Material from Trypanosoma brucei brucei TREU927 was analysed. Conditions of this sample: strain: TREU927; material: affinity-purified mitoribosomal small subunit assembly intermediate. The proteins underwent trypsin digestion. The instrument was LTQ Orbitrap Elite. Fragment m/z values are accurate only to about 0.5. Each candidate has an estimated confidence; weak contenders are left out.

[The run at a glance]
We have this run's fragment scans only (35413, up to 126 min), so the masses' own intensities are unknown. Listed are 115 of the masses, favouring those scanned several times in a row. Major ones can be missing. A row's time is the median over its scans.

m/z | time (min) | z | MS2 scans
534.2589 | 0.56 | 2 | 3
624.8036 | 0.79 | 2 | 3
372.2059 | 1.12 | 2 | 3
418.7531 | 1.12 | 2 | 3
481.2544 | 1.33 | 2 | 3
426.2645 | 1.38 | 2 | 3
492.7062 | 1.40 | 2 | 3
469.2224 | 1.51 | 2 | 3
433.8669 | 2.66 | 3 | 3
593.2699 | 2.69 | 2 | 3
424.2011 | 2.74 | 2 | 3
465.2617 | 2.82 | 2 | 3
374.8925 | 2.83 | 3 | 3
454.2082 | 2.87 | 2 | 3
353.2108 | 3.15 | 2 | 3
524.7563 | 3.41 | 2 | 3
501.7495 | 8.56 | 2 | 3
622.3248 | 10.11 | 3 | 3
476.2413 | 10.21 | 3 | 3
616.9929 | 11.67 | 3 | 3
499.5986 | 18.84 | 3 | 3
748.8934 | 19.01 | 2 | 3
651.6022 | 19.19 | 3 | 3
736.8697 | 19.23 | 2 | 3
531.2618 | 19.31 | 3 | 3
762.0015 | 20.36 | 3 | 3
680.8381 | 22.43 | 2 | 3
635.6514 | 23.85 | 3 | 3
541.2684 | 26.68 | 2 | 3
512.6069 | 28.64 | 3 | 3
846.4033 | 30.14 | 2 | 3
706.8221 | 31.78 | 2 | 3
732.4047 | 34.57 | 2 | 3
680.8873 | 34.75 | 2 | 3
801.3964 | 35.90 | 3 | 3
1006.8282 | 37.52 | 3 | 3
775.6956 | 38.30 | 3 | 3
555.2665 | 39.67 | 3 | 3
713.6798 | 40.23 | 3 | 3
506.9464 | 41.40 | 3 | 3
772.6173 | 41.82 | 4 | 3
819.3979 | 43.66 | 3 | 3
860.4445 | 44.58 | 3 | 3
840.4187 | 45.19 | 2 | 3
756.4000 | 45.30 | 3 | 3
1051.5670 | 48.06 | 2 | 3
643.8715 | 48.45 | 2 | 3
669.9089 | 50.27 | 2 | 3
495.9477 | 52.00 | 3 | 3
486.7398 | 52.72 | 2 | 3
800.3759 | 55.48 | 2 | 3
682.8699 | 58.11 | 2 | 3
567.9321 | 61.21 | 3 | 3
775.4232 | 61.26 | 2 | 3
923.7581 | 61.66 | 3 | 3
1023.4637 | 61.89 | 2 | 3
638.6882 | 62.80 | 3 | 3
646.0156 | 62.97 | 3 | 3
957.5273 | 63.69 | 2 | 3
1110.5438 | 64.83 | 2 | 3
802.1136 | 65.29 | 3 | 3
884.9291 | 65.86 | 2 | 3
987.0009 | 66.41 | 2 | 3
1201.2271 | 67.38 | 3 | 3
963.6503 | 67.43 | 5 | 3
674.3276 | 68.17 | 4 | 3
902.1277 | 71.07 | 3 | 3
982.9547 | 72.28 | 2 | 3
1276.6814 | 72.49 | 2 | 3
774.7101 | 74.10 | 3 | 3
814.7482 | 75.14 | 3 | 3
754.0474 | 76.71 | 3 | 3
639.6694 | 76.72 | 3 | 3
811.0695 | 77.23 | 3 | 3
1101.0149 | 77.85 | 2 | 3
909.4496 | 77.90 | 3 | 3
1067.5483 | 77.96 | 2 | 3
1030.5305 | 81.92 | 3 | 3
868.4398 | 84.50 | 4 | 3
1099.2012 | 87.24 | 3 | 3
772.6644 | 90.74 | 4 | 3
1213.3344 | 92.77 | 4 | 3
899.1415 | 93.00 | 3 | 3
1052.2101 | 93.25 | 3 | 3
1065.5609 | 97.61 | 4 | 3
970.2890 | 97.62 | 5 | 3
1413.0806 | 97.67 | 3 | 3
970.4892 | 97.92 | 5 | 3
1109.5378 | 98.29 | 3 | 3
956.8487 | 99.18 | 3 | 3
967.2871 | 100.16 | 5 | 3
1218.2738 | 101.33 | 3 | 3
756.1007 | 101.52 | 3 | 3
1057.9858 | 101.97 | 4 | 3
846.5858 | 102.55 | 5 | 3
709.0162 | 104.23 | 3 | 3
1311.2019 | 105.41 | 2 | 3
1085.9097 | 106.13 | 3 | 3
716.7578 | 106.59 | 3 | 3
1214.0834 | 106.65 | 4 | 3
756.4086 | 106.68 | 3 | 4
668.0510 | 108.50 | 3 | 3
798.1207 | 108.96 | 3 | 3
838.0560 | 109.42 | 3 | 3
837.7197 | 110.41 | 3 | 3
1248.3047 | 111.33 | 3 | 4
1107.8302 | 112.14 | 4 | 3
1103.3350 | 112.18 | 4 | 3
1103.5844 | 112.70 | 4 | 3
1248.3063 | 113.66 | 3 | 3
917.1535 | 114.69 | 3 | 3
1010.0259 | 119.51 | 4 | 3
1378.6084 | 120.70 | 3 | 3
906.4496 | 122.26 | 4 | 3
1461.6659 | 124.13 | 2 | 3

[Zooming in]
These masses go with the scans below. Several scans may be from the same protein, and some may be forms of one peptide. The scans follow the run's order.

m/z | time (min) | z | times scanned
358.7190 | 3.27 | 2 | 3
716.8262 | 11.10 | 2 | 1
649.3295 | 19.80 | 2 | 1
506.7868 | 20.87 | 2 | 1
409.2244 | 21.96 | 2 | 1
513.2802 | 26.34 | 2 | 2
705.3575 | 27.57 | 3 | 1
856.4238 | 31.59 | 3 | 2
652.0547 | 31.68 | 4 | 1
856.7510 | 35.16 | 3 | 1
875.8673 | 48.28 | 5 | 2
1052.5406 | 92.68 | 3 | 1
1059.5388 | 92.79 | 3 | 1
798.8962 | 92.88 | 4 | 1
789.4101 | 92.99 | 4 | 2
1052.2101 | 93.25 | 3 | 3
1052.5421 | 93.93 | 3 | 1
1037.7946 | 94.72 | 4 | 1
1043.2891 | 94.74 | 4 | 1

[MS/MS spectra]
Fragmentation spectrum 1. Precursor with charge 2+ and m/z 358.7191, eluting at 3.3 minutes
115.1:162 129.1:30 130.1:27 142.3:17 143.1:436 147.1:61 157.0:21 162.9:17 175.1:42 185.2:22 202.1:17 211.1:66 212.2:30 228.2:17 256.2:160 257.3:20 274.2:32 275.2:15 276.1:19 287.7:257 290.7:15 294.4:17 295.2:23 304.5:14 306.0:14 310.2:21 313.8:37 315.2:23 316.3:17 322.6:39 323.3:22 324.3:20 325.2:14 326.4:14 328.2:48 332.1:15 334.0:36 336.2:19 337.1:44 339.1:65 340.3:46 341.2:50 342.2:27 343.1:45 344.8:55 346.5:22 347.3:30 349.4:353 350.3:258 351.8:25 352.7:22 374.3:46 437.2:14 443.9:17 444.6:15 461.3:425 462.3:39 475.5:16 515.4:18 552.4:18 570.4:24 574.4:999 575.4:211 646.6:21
Peak assignments: 115.1 is a2, 129.1 is y1-H2O, 143.1 is b2, 147.1 is y1, 256.2 is b3, 287.7 is y5++, 315.2 is a4, 343.1 is b4, 349.4 is prec-H2O++, 374.3 is y3, 461.3 is y4, 462.3 is y4 isotope, 570.4 is b6, 574.4 is y5, 575.4 is y5 isotope
Matches:
1. AAISVQK, probability 99%

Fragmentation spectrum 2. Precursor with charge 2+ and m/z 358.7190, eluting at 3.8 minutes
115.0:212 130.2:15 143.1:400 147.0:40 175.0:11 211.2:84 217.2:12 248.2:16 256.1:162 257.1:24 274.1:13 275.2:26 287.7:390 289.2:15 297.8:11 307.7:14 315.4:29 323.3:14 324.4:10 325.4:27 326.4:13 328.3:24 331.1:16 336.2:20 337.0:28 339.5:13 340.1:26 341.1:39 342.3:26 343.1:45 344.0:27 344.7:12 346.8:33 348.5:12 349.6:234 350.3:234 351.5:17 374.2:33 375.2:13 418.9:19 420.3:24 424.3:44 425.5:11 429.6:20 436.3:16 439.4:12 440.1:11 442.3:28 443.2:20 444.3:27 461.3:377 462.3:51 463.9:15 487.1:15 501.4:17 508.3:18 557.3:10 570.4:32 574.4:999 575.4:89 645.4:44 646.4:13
The same precursor as scan 1. The peaks in common include that scan's b3, b4, b6, y1, y3, y4, y5 and y5++.
Peak assignments: 115.0 is a2, 143.1 is b2, 147.0 is y1, 256.1 is b3, 275.2 is y2, 287.7 is y5++, 343.1 is b4, 349.6 is prec-H2O++, 374.2 is y3, 424.3 is b5-H2O, 425.5 is b5-H2O isotope, 442.3 is b5, 444.3 is y4-NH3, 461.3 is y4, 462.3 is y4 isotope, 570.4 is b6, 574.4 is y5, 575.4 is y5 isotope, 645.4 is y6, 646.4 is y6 isotope
Matches:
1. AAISVQK, probability 99%

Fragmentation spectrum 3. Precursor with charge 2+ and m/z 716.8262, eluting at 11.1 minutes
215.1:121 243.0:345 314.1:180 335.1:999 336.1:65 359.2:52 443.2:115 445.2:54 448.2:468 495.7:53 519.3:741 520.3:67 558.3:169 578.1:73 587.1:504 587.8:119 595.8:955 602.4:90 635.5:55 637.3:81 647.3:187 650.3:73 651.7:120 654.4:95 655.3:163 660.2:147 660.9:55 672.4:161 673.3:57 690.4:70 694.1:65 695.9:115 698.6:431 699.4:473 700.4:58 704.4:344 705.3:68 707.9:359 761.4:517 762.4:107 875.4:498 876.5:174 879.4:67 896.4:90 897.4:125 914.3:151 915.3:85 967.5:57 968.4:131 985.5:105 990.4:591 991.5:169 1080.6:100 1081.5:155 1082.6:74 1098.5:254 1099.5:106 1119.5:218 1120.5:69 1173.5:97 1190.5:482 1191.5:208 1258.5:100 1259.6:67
Peak assignments: 215.1 is a2, 243.0 is b2, 314.1 is b3, 335.1 is y2, 443.2 is b4, 448.2 is y3, 495.7 is y9++, 519.3 is y4, 520.3 is y4 isotope, 558.3 is b5, 595.8 is y11++, 647.3 is y5, 655.3 is b6-NH3, 660.2 is y12++, 672.4 is b6, 673.3 is b6 isotope, 704.4 is y6, 705.3 is y6 isotope, 707.9 is prec-H2O++, 761.4 is y7, 762.4 is y7 isotope, 875.4 is y8, 876.5 is y8 isotope, 896.4 is b9-H2O, 897.4 is b9-NH3, 914.3 is b9, 915.3 is b9 isotope, 967.5 is b10-H2O, 968.4 is b10-NH3, 985.5 is b10, 990.4 is y9, 991.5 is y9 isotope, 1080.6 is b11-H2O, 1081.5 is b11-NH3, 1082.6 is b11-NH3 isotope, 1098.5 is b11, 1099.5 is b11 isotope, 1119.5 is y10, 1120.5 is y10 isotope, 1173.5 is y11-NH3, 1190.5 is y11, 1191.5 is y11 isotope, 1258.5 is b12, 1259.6 is b12 isotope
Matches:
1. IEAEDNGGQAIC[Carbamidomethyl]R, probability 99%

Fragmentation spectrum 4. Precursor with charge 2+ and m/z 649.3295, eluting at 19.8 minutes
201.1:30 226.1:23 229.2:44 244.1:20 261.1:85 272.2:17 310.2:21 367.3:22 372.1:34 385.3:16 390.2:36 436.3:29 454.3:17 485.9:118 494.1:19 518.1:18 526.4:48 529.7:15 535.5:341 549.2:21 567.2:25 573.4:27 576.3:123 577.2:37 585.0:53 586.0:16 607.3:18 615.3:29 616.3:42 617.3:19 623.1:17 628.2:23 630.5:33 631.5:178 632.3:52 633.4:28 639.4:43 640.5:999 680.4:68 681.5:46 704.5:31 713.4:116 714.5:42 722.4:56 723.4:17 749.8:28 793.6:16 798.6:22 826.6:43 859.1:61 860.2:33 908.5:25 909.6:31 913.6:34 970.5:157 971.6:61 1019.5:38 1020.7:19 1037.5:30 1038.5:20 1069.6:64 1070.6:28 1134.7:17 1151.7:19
Peak assignments: 201.1 is a2, 229.2 is b2, 244.1 is y2-NH3, 261.1 is y2, 310.2 is b3-H2O, 367.3 is b4-H2O, 385.3 is b4, 390.2 is y3, 485.9 is y8++, 535.5 is y9++, 576.3 is y4, 577.2 is y4 isotope, 640.5 is prec-H2O++, 704.5 is b7-H2O, 713.4 is y5, 714.5 is y5 isotope, 722.4 is b7, 723.4 is b7 isotope, 826.6 is y6, 908.5 is b8, 970.5 is y8, 971.6 is y8 isotope, 1019.5 is b9-H2O, 1037.5 is b9, 1038.5 is b9 isotope, 1069.6 is y9, 1070.6 is y9 isotope
Matches:
1. EVVGSIHWENK, probability 99%

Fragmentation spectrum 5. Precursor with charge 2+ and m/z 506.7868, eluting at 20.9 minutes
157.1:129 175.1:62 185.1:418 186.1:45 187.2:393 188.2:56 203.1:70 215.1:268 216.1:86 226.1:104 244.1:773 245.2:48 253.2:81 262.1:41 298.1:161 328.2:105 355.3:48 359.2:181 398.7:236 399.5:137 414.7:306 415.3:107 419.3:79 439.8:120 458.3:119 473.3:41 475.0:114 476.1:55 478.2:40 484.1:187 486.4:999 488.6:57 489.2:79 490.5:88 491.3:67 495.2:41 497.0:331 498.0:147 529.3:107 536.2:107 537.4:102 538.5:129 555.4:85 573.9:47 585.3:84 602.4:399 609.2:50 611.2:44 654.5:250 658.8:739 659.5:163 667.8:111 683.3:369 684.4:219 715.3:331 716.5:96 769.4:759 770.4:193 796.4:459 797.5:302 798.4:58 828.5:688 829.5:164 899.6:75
Peak assignments: 157.1 is a2, 185.1 is b2, 226.1 is y2-H2O, 244.1 is y2, 298.1 is b3, 355.3 is b4, 359.2 is y3, 414.7 is y8++, 458.3 is y4, 484.1 is b5, 529.3 is y5, 555.4 is b6, 654.5 is b7, 715.3 is y7, 716.5 is y7 isotope, 769.4 is b8, 770.4 is b8 isotope, 828.5 is y8, 829.5 is y8 isotope, 899.6 is y9
Matches:
1. IALGEAVDPK, probability 99%

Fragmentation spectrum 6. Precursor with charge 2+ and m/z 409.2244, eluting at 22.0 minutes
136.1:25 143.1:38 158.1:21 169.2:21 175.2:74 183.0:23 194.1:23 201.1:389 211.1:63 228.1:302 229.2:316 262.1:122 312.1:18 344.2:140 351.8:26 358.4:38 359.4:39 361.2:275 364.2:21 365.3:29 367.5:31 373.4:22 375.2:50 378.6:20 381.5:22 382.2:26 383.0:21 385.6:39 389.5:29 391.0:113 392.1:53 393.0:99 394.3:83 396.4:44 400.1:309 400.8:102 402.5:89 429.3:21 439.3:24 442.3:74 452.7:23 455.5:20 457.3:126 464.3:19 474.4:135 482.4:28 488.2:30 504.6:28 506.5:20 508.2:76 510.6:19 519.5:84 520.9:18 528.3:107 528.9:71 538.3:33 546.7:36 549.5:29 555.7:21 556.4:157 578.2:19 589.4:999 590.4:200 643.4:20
Peak assignments: 158.1 is y1-NH3, 175.2 is y1, 201.1 is a2, 211.1 is b2-H2O, 229.2 is b2, 262.1 is y2, 344.2 is b3, 361.2 is y3, 400.1 is prec-H2O++, 429.3 is a4, 439.3 is b4-H2O, 457.3 is b4, 474.4 is y4, 538.3 is b5-H2O, 556.4 is b5, 589.4 is y5, 590.4 is y5 isotope, 643.4 is b6
Matches:
1. DLDLVSR, probability 99%

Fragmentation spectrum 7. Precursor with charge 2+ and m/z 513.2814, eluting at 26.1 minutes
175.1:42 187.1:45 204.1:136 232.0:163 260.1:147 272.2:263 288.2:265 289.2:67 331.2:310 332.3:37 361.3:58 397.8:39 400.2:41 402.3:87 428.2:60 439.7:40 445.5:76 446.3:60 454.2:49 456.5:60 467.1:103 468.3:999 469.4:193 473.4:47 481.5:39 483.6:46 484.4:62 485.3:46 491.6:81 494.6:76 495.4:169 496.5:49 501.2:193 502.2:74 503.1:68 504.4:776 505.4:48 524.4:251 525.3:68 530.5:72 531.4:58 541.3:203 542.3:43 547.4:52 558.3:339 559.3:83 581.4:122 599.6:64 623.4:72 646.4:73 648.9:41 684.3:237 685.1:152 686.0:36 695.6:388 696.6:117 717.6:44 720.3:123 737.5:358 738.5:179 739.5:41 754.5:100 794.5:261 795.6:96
Peak assignments: 175.1 is y1, 204.1 is a2, 232.0 is b2, 272.2 is y2, 331.2 is b3, 397.8 is y7++, 428.2 is b4-NH3, 468.3 is y4, 469.4 is y4 isotope, 504.4 is prec-H2O++, 541.3 is b5-NH3, 542.3 is b5-NH3 isotope, 558.3 is b5, 559.3 is b5 isotope, 581.4 is y5, 695.6 is y6, 696.6 is y6 isotope, 754.5 is b7, 794.5 is y7, 795.6 is y7 isotope
Matches:
1. C[Carbamidomethyl]AVNLPVPR, probability 99%

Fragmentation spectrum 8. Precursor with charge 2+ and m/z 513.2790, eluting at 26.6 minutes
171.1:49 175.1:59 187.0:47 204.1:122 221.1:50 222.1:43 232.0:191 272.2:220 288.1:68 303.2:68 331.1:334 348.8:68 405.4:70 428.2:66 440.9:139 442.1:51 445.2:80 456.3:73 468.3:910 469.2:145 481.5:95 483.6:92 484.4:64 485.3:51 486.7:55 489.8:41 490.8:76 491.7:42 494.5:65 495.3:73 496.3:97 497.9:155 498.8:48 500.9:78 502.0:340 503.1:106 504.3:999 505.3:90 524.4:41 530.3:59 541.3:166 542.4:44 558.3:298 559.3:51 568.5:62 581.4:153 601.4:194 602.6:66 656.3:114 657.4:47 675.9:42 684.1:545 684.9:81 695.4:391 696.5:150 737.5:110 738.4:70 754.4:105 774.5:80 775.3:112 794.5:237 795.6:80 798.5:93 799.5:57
Same precursor as scan 7. The peaks in common include that scan's b5, b7, y1, y2, y4, y5, y6 and y7.
Peak assignments: 175.1 is y1, 204.1 is a2, 232.0 is b2, 272.2 is y2, 303.2 is a3, 331.1 is b3, 428.2 is b4-NH3, 445.2 is b4, 468.3 is y4, 469.2 is y4 isotope, 504.3 is prec-H2O++, 541.3 is b5-NH3, 542.4 is b5-NH3 isotope, 558.3 is b5, 559.3 is b5 isotope, 581.4 is y5, 695.4 is y6, 696.5 is y6 isotope, 737.5 is b7-NH3, 754.4 is b7, 794.5 is y7, 795.6 is y7 isotope
Matches:
1. C[Carbamidomethyl]AVNLPVPR, probability 99%

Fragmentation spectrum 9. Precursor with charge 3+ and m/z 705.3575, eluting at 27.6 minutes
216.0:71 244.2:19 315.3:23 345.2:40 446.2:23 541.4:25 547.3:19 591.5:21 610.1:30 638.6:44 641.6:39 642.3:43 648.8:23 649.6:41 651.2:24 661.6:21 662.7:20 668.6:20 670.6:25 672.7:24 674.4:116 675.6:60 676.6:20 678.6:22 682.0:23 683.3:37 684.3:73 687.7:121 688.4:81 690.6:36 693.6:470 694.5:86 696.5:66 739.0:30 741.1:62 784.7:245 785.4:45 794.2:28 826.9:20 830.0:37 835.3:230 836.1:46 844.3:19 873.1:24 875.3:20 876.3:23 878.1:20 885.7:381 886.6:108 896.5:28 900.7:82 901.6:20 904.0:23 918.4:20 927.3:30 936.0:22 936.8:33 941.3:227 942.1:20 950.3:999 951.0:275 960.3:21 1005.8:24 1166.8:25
Peak assignments: 216.0 is b2, 244.2 is y2, 315.3 is y3, 345.2 is b3, 446.2 is b4, 541.4 is y5, 547.3 is b5, 638.6 is y6, 674.4 is b12++, 688.4 is b7-NH3, 739.0 is b13++, 741.1 is y13++, 784.7 is y14++, 835.3 is y15++ or b15-H2O++, 885.7 is y16++, 896.5 is y8, 900.7 is b16++, 936.0 is b17++, 941.3 is y17-H2O++, 950.3 is y17++
Matches:
1. SQETTSALREDEEPLIAPK, probability 99%

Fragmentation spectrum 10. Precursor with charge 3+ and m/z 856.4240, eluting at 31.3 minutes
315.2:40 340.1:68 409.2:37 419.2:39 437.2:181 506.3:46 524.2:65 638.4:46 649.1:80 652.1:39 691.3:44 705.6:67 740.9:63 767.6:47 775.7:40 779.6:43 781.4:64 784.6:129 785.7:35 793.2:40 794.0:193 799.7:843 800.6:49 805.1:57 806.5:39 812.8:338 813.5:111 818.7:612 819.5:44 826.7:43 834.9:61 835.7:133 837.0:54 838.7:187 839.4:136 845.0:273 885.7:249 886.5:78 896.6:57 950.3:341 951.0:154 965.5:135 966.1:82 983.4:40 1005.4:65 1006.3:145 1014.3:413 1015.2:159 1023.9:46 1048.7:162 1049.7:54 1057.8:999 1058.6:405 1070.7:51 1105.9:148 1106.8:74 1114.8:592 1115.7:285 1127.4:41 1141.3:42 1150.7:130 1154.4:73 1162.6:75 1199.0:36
Relative to scan 9, this peptide measures about 453.20 Da heavier. Recurring here: scan 9's y3, y6, y8, y13++, y14++, y16++ and y17++. Moved by the same mass, divided by the ion's charge: scan 9's b13++ to 965.5 (b19++ here), b17++ to 1162.6 (b23++ here).
Peak assignments: 315.2 is y3, 340.1 is b5, 437.2 is b6-NH3, 506.3 is y9++, 638.4 is y6, 740.9 is y13++, 767.6 is y7, 781.4 is b9-NH3, 784.6 is y14++, 799.7 is y22+++, 818.7 is y23+++, 834.9 is y15++, 885.7 is y16++, 896.6 is y8, 950.3 is y17++, 965.5 is b19++, 983.4 is b11-NH3, 1014.3 is y18++ or b20++, 1048.7 is y19-H2O++, 1057.8 is y19++, 1070.7 is b21++, 1114.8 is y20++, 1162.6 is b23++
Matches:
1. GGGPANSQETTSALREDEEPLIAPK, probability 99%

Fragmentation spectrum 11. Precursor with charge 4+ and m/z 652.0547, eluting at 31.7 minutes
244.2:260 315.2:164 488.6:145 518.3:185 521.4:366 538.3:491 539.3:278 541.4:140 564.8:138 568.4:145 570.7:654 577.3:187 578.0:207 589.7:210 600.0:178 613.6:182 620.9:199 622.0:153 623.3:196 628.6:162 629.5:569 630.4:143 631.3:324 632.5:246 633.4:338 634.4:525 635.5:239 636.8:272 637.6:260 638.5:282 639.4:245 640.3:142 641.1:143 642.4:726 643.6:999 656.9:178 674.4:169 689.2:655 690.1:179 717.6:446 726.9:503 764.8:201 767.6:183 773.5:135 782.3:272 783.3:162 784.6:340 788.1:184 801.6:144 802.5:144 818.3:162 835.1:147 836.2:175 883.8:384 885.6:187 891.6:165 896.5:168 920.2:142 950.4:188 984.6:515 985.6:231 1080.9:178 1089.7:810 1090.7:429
Peak assignments: no ion series assigned
Matches: no reliable match

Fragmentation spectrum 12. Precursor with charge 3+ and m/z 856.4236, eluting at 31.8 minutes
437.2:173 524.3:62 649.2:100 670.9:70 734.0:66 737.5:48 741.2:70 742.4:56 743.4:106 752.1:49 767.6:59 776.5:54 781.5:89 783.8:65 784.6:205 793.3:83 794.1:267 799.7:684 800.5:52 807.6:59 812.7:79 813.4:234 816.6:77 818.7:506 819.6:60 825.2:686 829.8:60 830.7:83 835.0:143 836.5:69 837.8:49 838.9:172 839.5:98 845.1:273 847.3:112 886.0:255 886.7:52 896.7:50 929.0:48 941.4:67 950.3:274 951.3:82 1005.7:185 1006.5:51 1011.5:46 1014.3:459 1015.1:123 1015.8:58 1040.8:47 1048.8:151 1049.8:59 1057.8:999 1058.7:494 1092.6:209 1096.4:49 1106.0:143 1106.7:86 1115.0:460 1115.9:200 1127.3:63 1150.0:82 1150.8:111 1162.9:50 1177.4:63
The same precursor as scan 10. The peaks in common include scan 10's y14++, y15++, y16++, y17++, y19++, y20++, y22+++ and y23+++.
Peak assignments: 437.2 is b6-NH3, 743.4 is y20+++, 767.6 is y7, 784.6 is y14++, 799.7 is y22+++, 818.7 is y23+++, 835.0 is y15++, 836.5 is b17++, 886.0 is y16++, 896.7 is y8, 950.3 is y17++, 1011.5 is y9, 1014.3 is y18++ or b20++, 1057.8 is y19++, 1115.0 is y20++, 1150.0 is y21++
Matches:
1. GGGPANSQETTSALREDEEPLIAPK, probability 99%

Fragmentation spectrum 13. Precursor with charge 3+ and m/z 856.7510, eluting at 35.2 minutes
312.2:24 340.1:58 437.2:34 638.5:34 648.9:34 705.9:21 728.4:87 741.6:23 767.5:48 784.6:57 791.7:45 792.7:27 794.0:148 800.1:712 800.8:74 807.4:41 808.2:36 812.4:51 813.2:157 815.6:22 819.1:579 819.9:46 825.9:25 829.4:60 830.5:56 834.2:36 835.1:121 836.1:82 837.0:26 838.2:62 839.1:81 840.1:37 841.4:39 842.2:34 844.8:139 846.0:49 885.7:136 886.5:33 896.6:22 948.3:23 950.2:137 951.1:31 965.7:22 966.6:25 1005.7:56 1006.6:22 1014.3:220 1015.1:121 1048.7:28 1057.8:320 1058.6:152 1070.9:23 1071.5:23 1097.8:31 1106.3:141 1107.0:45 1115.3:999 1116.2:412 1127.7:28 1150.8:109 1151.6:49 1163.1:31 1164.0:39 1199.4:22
Relative to scan 10, this peptide measures about 0.98 Da heavier. Recurring here: that scan's y14++, y15++, y16++, y17++, y19++, y20++, y22+++ and y23+++.
Peak assignments: 340.1 is b5, 437.2 is b6-H2O, 638.5 is y6, 767.5 is y7, 784.6 is y14++, 800.1 is y22+++, 819.1 is y23+++, 835.1 is y15++, 885.7 is y16++, 896.6 is y8, 950.2 is y17++, 1014.3 is y18++ or b20++, 1057.8 is y19++, 1106.3 is y20-H2O++, 1115.3 is y20++, 1127.7 is b22++, 1150.8 is y21++, 1163.1 is b23++
Matches:
1. GGGPAN[Deamidated]SQETTSALREDEEPLIAPK, probability 60%
2. GGGPANSQ[Deamidated]ETTSALREDEEPLIAPK, probability 25%
3. none of these, probability 15%
The peaks do not settle the modification site.

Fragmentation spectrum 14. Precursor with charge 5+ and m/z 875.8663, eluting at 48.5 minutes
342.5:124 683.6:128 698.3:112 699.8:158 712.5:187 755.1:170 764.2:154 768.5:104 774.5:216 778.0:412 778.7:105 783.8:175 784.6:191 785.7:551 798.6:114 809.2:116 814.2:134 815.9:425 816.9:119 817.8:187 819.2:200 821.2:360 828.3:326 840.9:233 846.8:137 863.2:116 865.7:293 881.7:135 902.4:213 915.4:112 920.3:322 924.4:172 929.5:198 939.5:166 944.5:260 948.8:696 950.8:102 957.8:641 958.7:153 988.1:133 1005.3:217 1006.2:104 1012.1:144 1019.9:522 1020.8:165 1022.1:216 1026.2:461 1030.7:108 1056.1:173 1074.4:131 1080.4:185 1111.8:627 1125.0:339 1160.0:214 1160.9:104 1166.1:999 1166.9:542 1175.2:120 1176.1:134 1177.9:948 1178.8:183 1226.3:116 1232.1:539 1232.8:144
Peak assignments: 342.5 is y6++, 784.6 is y7, 957.8 is y17++, 1019.9 is b19++, 1125.0 is b21++, 1166.1 is b22-H2O++ or b32+++, 1175.2 is b22++, 1226.3 is y22++, 1232.1 is b23++ or b34+++
Matches:
1. WAPLVSENATKPPHTPTPLPLTLGTTQEKPQYPTPPTNVR, probability 90%

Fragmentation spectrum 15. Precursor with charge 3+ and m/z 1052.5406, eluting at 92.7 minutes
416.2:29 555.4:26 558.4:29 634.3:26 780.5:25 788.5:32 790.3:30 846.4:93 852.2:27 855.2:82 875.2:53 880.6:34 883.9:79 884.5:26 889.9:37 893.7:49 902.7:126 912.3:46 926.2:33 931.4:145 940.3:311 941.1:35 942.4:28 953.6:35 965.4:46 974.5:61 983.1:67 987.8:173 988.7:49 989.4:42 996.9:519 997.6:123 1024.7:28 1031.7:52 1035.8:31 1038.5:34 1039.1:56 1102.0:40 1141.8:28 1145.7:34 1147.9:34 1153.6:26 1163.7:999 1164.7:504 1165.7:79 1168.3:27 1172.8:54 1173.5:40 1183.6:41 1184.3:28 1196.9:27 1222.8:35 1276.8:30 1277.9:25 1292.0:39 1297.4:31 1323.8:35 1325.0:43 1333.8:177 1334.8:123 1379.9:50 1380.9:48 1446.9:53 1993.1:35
Peak assignments: 416.2 is y3, 634.3 is b12++, 790.3 is y7, 846.4 is b16-H2O++, 855.2 is b16++, 912.3 is b17++, 931.4 is b18-H2O++, 940.3 is b18++, 953.6 is y8, 987.8 is b19-H2O++, 996.9 is b19++, 1145.7 is y10-H2O, 1163.7 is y10, 1164.7 is y10 isotope, 1183.6 is b22++, 1276.8 is y11, 1277.9 is y11 isotope, 1292.0 is b24++, 1333.8 is y12, 1334.8 is y12 isotope, 1446.9 is y13, 1993.1 is b19
Matches:
1. DAEN[Deamidated]LAAMHAELILDTLGIPIYTDSALQR, probability 30%
2. DAENLAAMHAELILDTLGIPIYTDSALQR via the M+1 peak, probability 10%
3. none of these, probability 60%
A deamidated peptide is hard to tell from a heavier isotope of the unmodified one.

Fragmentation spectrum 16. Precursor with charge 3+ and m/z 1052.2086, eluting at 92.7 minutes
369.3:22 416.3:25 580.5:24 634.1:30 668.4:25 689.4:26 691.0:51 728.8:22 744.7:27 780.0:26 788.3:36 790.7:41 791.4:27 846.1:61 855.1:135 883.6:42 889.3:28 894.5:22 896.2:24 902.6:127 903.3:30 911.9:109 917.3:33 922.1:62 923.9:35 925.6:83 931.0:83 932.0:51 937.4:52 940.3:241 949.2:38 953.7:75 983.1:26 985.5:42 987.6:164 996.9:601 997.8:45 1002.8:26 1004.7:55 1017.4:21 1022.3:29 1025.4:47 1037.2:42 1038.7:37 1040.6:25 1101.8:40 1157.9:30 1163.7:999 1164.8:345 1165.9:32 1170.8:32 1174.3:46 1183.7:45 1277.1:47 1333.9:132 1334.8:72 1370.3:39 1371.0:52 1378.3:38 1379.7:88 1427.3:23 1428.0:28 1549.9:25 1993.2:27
Peak assignments: 416.3 is y3, 634.1 is b12++, 668.4 is b7-NH3, 689.4 is y6, 790.7 is y7, 846.1 is b16-H2O++, 855.1 is b16++, 902.6 is b17-H2O++, 911.9 is b17++, 925.6 is a9, 931.0 is b18-H2O++, 940.3 is b18++, 987.6 is b19-H2O++, 996.9 is b19++, 1163.7 is y10, 1164.8 is y10 isotope, 1174.3 is b22-H2O++, 1333.9 is y12, 1370.3 is b26++, 1379.7 is b13
Matches:
1. DAENLAAMHAELILDTLGIPIYTDSALQR, probability 90%

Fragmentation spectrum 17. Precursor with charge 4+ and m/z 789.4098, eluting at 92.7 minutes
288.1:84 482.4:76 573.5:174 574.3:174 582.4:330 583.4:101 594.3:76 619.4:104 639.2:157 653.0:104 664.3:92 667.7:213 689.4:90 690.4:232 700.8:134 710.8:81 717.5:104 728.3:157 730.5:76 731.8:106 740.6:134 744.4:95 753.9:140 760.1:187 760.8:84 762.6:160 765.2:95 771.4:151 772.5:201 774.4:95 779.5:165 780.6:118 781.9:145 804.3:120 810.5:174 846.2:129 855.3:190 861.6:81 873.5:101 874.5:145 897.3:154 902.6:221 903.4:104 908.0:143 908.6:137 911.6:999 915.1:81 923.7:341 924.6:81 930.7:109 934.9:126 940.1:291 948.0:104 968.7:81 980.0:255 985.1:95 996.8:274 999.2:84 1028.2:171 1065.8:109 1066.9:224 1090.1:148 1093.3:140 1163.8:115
Same neutral mass as scan 16, in a different charge state and at about the same time. Recurring here: scan 16's b16++, b17++, b18++, b19++, y6 and y10.
Peak assignments: 574.3 is y5, 582.4 is y10++, 689.4 is y6, 690.4 is b13++, 774.4 is y14++, 804.3 is b15++, 855.3 is b16++, 911.6 is b17++, 940.1 is b18++, 996.8 is b19++, 1163.8 is y10
Matches:
1. DAENLAAMHAELILDTLGIPIYTDSALQR, probability 90%

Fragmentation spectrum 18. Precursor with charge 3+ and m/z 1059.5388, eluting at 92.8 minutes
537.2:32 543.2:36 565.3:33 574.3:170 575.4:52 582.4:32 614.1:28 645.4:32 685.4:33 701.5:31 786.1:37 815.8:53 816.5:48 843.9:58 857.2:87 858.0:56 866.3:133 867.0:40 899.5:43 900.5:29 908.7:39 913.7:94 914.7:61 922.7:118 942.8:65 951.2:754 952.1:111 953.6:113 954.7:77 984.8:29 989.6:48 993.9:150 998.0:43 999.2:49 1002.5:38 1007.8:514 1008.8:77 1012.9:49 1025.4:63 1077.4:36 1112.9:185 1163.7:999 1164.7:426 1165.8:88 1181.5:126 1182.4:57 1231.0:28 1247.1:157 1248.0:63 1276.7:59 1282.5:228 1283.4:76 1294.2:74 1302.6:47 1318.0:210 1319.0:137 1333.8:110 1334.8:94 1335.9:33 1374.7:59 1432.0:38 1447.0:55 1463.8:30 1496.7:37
Compared with scan 17, the neutral mass is about 21.98 Da heavier. Shared peaks include scan 17's y5, y10 and y10++. Shifted by that mass, divided by the ion's charge: that scan's b13++ to 701.5, b16++ to 866.3, b17++ to 922.7, b18++ to 951.2, b19++ to 1007.8.
Peak assignments: 543.2 is b5, 574.3 is y5, 575.4 is y5 isotope, 582.4 is y10++, 685.4 is b7, 701.5 is b13++, 816.5 is b8, 857.2 is b16-H2O++, 866.3 is b16++, 913.7 is b17-H2O++, 922.7 is b17++, 951.2 is b18++, 953.6 is y8, 954.7 is y8 isotope, 1007.8 is b19++, 1112.9 is y20++ or b21++, 1163.7 is y10, 1164.7 is y10 isotope, 1181.5 is y21++, 1247.1 is y22++, 1276.7 is y11, 1282.5 is y23++, 1318.0 is y24++, 1333.8 is y12, 1334.8 is y12 isotope, 1447.0 is y13, 1496.7 is b14-H2O
Matches:
1. DAENLAAMHAELILDTLGIPIYTDSALQR, carrying a sodium ion in place of a proton (+21.982 Da) at an undetermined site, probability 90%

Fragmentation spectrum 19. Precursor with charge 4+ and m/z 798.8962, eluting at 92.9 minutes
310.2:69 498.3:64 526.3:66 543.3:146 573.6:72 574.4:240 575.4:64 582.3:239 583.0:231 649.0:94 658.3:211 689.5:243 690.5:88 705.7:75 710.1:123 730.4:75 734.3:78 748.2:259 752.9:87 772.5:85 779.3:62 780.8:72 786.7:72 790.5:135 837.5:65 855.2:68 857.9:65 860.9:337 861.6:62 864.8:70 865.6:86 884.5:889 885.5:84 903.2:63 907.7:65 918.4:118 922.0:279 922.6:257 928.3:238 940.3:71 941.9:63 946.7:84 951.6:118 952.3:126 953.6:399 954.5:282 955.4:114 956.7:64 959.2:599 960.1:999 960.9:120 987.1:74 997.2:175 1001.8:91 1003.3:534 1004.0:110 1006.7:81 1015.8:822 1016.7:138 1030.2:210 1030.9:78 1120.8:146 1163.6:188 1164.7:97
Peak assignments: 526.3 is b5-NH3, 543.3 is b5, 574.4 is y5, 575.4 is y5 isotope, 689.5 is y6, 772.5 is y7-H2O, 790.5 is y7, 860.9 is y23+++, 884.5 is y24+++, 907.7 is y16++, 953.6 is y8, 954.5 is y8 isotope, 959.2 is b18++, 960.1 is y26+++, 1003.3 is y27+++, 1006.7 is b19-H2O++, 1015.8 is b19++, 1120.8 is y20++ or b21++, 1163.6 is y10, 1164.7 is y10 isotope
Matches:
1. DAENLAAMHAELILDTLGIPIYTDSALQR with a potassium ion in place of a proton (+37.956 Da); the site is not settled, probability 40%
2. none of these, probability 60%

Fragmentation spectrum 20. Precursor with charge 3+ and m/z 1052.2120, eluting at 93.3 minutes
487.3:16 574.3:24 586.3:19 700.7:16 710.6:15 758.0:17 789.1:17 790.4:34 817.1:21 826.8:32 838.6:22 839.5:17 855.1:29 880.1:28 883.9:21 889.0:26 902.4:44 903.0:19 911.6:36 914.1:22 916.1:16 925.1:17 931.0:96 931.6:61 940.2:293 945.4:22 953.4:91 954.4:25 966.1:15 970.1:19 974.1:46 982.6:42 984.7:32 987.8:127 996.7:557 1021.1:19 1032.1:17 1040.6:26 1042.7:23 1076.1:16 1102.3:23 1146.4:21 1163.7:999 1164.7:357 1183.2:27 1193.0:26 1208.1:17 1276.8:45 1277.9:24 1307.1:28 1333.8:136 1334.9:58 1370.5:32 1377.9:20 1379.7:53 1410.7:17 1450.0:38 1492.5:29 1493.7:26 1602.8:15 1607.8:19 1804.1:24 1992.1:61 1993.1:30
The same neutral mass as scan 17, in a different charge state. The peaks in common include that scan's b16++, b17++, b18++, b19++, y5 and y10.
Peak assignments: 487.3 is y4, 574.3 is y5, 790.4 is y7, 855.1 is b16++, 911.6 is b17++, 931.0 is b18-H2O++, 940.2 is b18++, 945.4 is y17++, 953.4 is b9 or y8, 987.8 is b19-H2O++, 996.7 is b19++, 1163.7 is y10, 1164.7 is y10 isotope, 1183.2 is b22++, 1276.8 is y11, 1277.9 is y11 isotope, 1333.8 is y12, 1379.7 is b13, 1607.8 is b15, 1992.1 is b19, 1993.1 is b19 isotope
Matches:
1. DAENLAAMHAELILDTLGIPIYTDSALQR, probability 99%

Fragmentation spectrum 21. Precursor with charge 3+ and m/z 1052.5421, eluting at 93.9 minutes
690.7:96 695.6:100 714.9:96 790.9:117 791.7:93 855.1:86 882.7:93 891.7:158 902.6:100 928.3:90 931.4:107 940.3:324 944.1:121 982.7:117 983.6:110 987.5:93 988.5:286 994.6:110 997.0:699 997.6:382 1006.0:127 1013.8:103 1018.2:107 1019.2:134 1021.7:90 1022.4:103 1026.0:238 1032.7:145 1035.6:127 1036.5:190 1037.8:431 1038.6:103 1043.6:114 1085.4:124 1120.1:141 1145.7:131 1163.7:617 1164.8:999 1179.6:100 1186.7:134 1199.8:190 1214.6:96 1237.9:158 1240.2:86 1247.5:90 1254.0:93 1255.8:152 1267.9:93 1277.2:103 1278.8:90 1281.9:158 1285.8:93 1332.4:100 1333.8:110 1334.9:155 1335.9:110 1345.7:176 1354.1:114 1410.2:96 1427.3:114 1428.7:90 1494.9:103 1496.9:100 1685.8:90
Peak assignments: 855.1 is b16++, 902.6 is b17-H2O++, 940.3 is b18++, 997.0 is b19++, 1145.7 is y10-H2O, 1163.7 is y10, 1333.8 is y12, 1334.9 is b25++, 1428.7 is y13-H2O
Matches:
1. DAENLAAMHAELILDTLGIPIYTDSALQR via the M+1 peak, probability 15%
2. DAEN[Deamidated]LAAMHAELILDTLGIPIYTDSALQR, probability 10%
3. none of these, probability 75%
A deamidated peptide is hard to tell from a heavier isotope of the unmodified one.

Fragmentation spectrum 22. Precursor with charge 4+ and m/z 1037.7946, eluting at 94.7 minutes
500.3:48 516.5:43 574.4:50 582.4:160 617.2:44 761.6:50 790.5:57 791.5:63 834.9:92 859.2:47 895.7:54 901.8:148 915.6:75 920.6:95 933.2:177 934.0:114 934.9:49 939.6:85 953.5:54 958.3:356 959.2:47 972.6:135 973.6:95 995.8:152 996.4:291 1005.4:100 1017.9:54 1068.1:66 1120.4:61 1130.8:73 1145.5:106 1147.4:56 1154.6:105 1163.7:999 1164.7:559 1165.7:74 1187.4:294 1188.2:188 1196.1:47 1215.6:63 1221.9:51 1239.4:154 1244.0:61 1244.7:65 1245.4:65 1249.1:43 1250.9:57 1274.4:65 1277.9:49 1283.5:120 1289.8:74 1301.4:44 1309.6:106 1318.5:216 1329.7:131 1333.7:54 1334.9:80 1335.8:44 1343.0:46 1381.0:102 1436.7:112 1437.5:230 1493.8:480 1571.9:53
Relative to scan 20, the neutral mass is about 993.54 Da heavier. Recurring here: that scan's y5, y7, y10 and y12. Moved by the same mass, divided by the ion's charge: that scan's b18++ to 1436.7 (b28++ here).
Peak assignments: 574.4 is y5, 582.4 is y10++, 790.5 is y7, 901.8 is b26+++, 939.6 is b27+++, 953.5 is y8, 958.3 is b28+++, 1130.8 is b22++, 1145.5 is y10-H2O, 1163.7 is y10, 1164.7 is y10 isotope, 1187.4 is b23++, 1301.4 is b25++, 1309.6 is b13, 1333.7 is y12, 1436.7 is b28++
Matches:
1. IALGEAVDPKDAENLAAMHAELILDTLGIPIYTDSALQR, probability 90%

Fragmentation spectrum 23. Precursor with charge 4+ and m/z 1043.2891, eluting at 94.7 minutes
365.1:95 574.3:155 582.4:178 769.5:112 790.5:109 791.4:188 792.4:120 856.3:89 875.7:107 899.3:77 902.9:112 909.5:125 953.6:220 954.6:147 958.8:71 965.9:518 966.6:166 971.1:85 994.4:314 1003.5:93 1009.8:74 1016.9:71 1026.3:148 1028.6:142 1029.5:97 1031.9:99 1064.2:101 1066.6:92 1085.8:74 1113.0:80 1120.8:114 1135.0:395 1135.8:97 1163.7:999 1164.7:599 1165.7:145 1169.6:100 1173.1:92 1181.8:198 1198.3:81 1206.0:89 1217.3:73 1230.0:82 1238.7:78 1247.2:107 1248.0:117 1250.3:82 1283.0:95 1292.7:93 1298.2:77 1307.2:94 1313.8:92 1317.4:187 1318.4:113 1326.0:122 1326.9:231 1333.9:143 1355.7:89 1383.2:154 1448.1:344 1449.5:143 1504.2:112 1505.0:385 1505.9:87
Peak assignments: 574.3 is y5, 769.5 is b8, 790.5 is y7, 953.6 is y8, 954.6 is y8 isotope, 965.9 is b28+++, 966.6 is a10, 994.4 is b10, 1009.8 is b20++, 1066.6 is y9, 1113.0 is y20++, 1135.0 is y31+++, 1163.7 is y10, 1164.7 is y10 isotope, 1230.0 is y34+++, 1292.7 is b13-NH3, 1333.9 is y12, 1448.1 is b28++
Matches:
1. IALGEAVDPKDAENLAAMHAELILDTLGIPIYTDSALQR with a sodium ion in place of a proton (+21.982 Da); the site is not settled, probability 40%
2. none of these, probability 60%

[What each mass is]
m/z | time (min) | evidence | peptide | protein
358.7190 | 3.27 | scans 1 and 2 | AAISVQK | REH2
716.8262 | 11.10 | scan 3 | IEAEDNGGQAIC[Carbamidomethyl]R | REH2
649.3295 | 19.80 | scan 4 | EVVGSIHWENK | REH2
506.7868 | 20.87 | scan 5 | IALGEAVDPK | REH2
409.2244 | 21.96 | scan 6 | DLDLVSR | REH2
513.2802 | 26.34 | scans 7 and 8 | C[Carbamidomethyl]AVNLPVPR | REH2
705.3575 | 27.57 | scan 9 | SQETTSALREDEEPLIAPK | REH2
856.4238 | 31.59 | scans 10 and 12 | GGGPANSQETTSALREDEEPLIAPK | REH2
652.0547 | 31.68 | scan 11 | unassigned | -
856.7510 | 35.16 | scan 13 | GGGPAN[Deamidated]SQETTSALREDEEPLIAPK (site uncertain) | REH2
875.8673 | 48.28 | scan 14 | WAPLVSENATKPPHTPTPLPLTLGTTQEKPQYPTPPTNVR | REH2
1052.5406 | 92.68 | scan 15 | DAEN[Deamidated]LAAMHAELILDTLGIPIYTDSALQR (only a guess) | REH2, if the peptide is right
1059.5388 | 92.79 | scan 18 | DAENLAAMHAELILDTLGIPIYTDSALQR with a sodium ion in place of a proton (+21.982 Da); the site is not settled | REH2
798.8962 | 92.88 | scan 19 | DAENLAAMHAELILDTLGIPIYTDSALQR plus a potassium ion in place of a proton (+37.956 Da), site not determined (only a guess) | REH2, if the peptide is right
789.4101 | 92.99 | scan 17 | DAENLAAMHAELILDTLGIPIYTDSALQR | REH2
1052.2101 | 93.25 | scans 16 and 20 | DAENLAAMHAELILDTLGIPIYTDSALQR | REH2
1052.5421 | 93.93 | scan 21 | DAENLAAMHAELILDTLGIPIYTDSALQR via the M+1 peak (only a guess) | REH2, if the peptide is right
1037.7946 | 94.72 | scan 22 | IALGEAVDPKDAENLAAMHAELILDTLGIPIYTDSALQR | REH2
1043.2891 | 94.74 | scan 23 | IALGEAVDPKDAENLAAMHAELILDTLGIPIYTDSALQR plus a sodium ion in place of a proton (+21.982 Da), site not determined (only a guess) | REH2, if the peptide is right

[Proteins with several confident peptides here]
- Scans 1, 2, 3, 4, 5, 6, 7, 8, 9, 10, 12, 13, 14, 16, 17, 18, 20 and 22: 11 peptides of RNA editing associated helicase 2 (REH2, Q581T1). These scans cover residues 669-690, 696-734, 768-778, 784-815, 827-833 and 931-970 of its 2167 residues. Scans 15, 19, 21 and 23 may belong here too.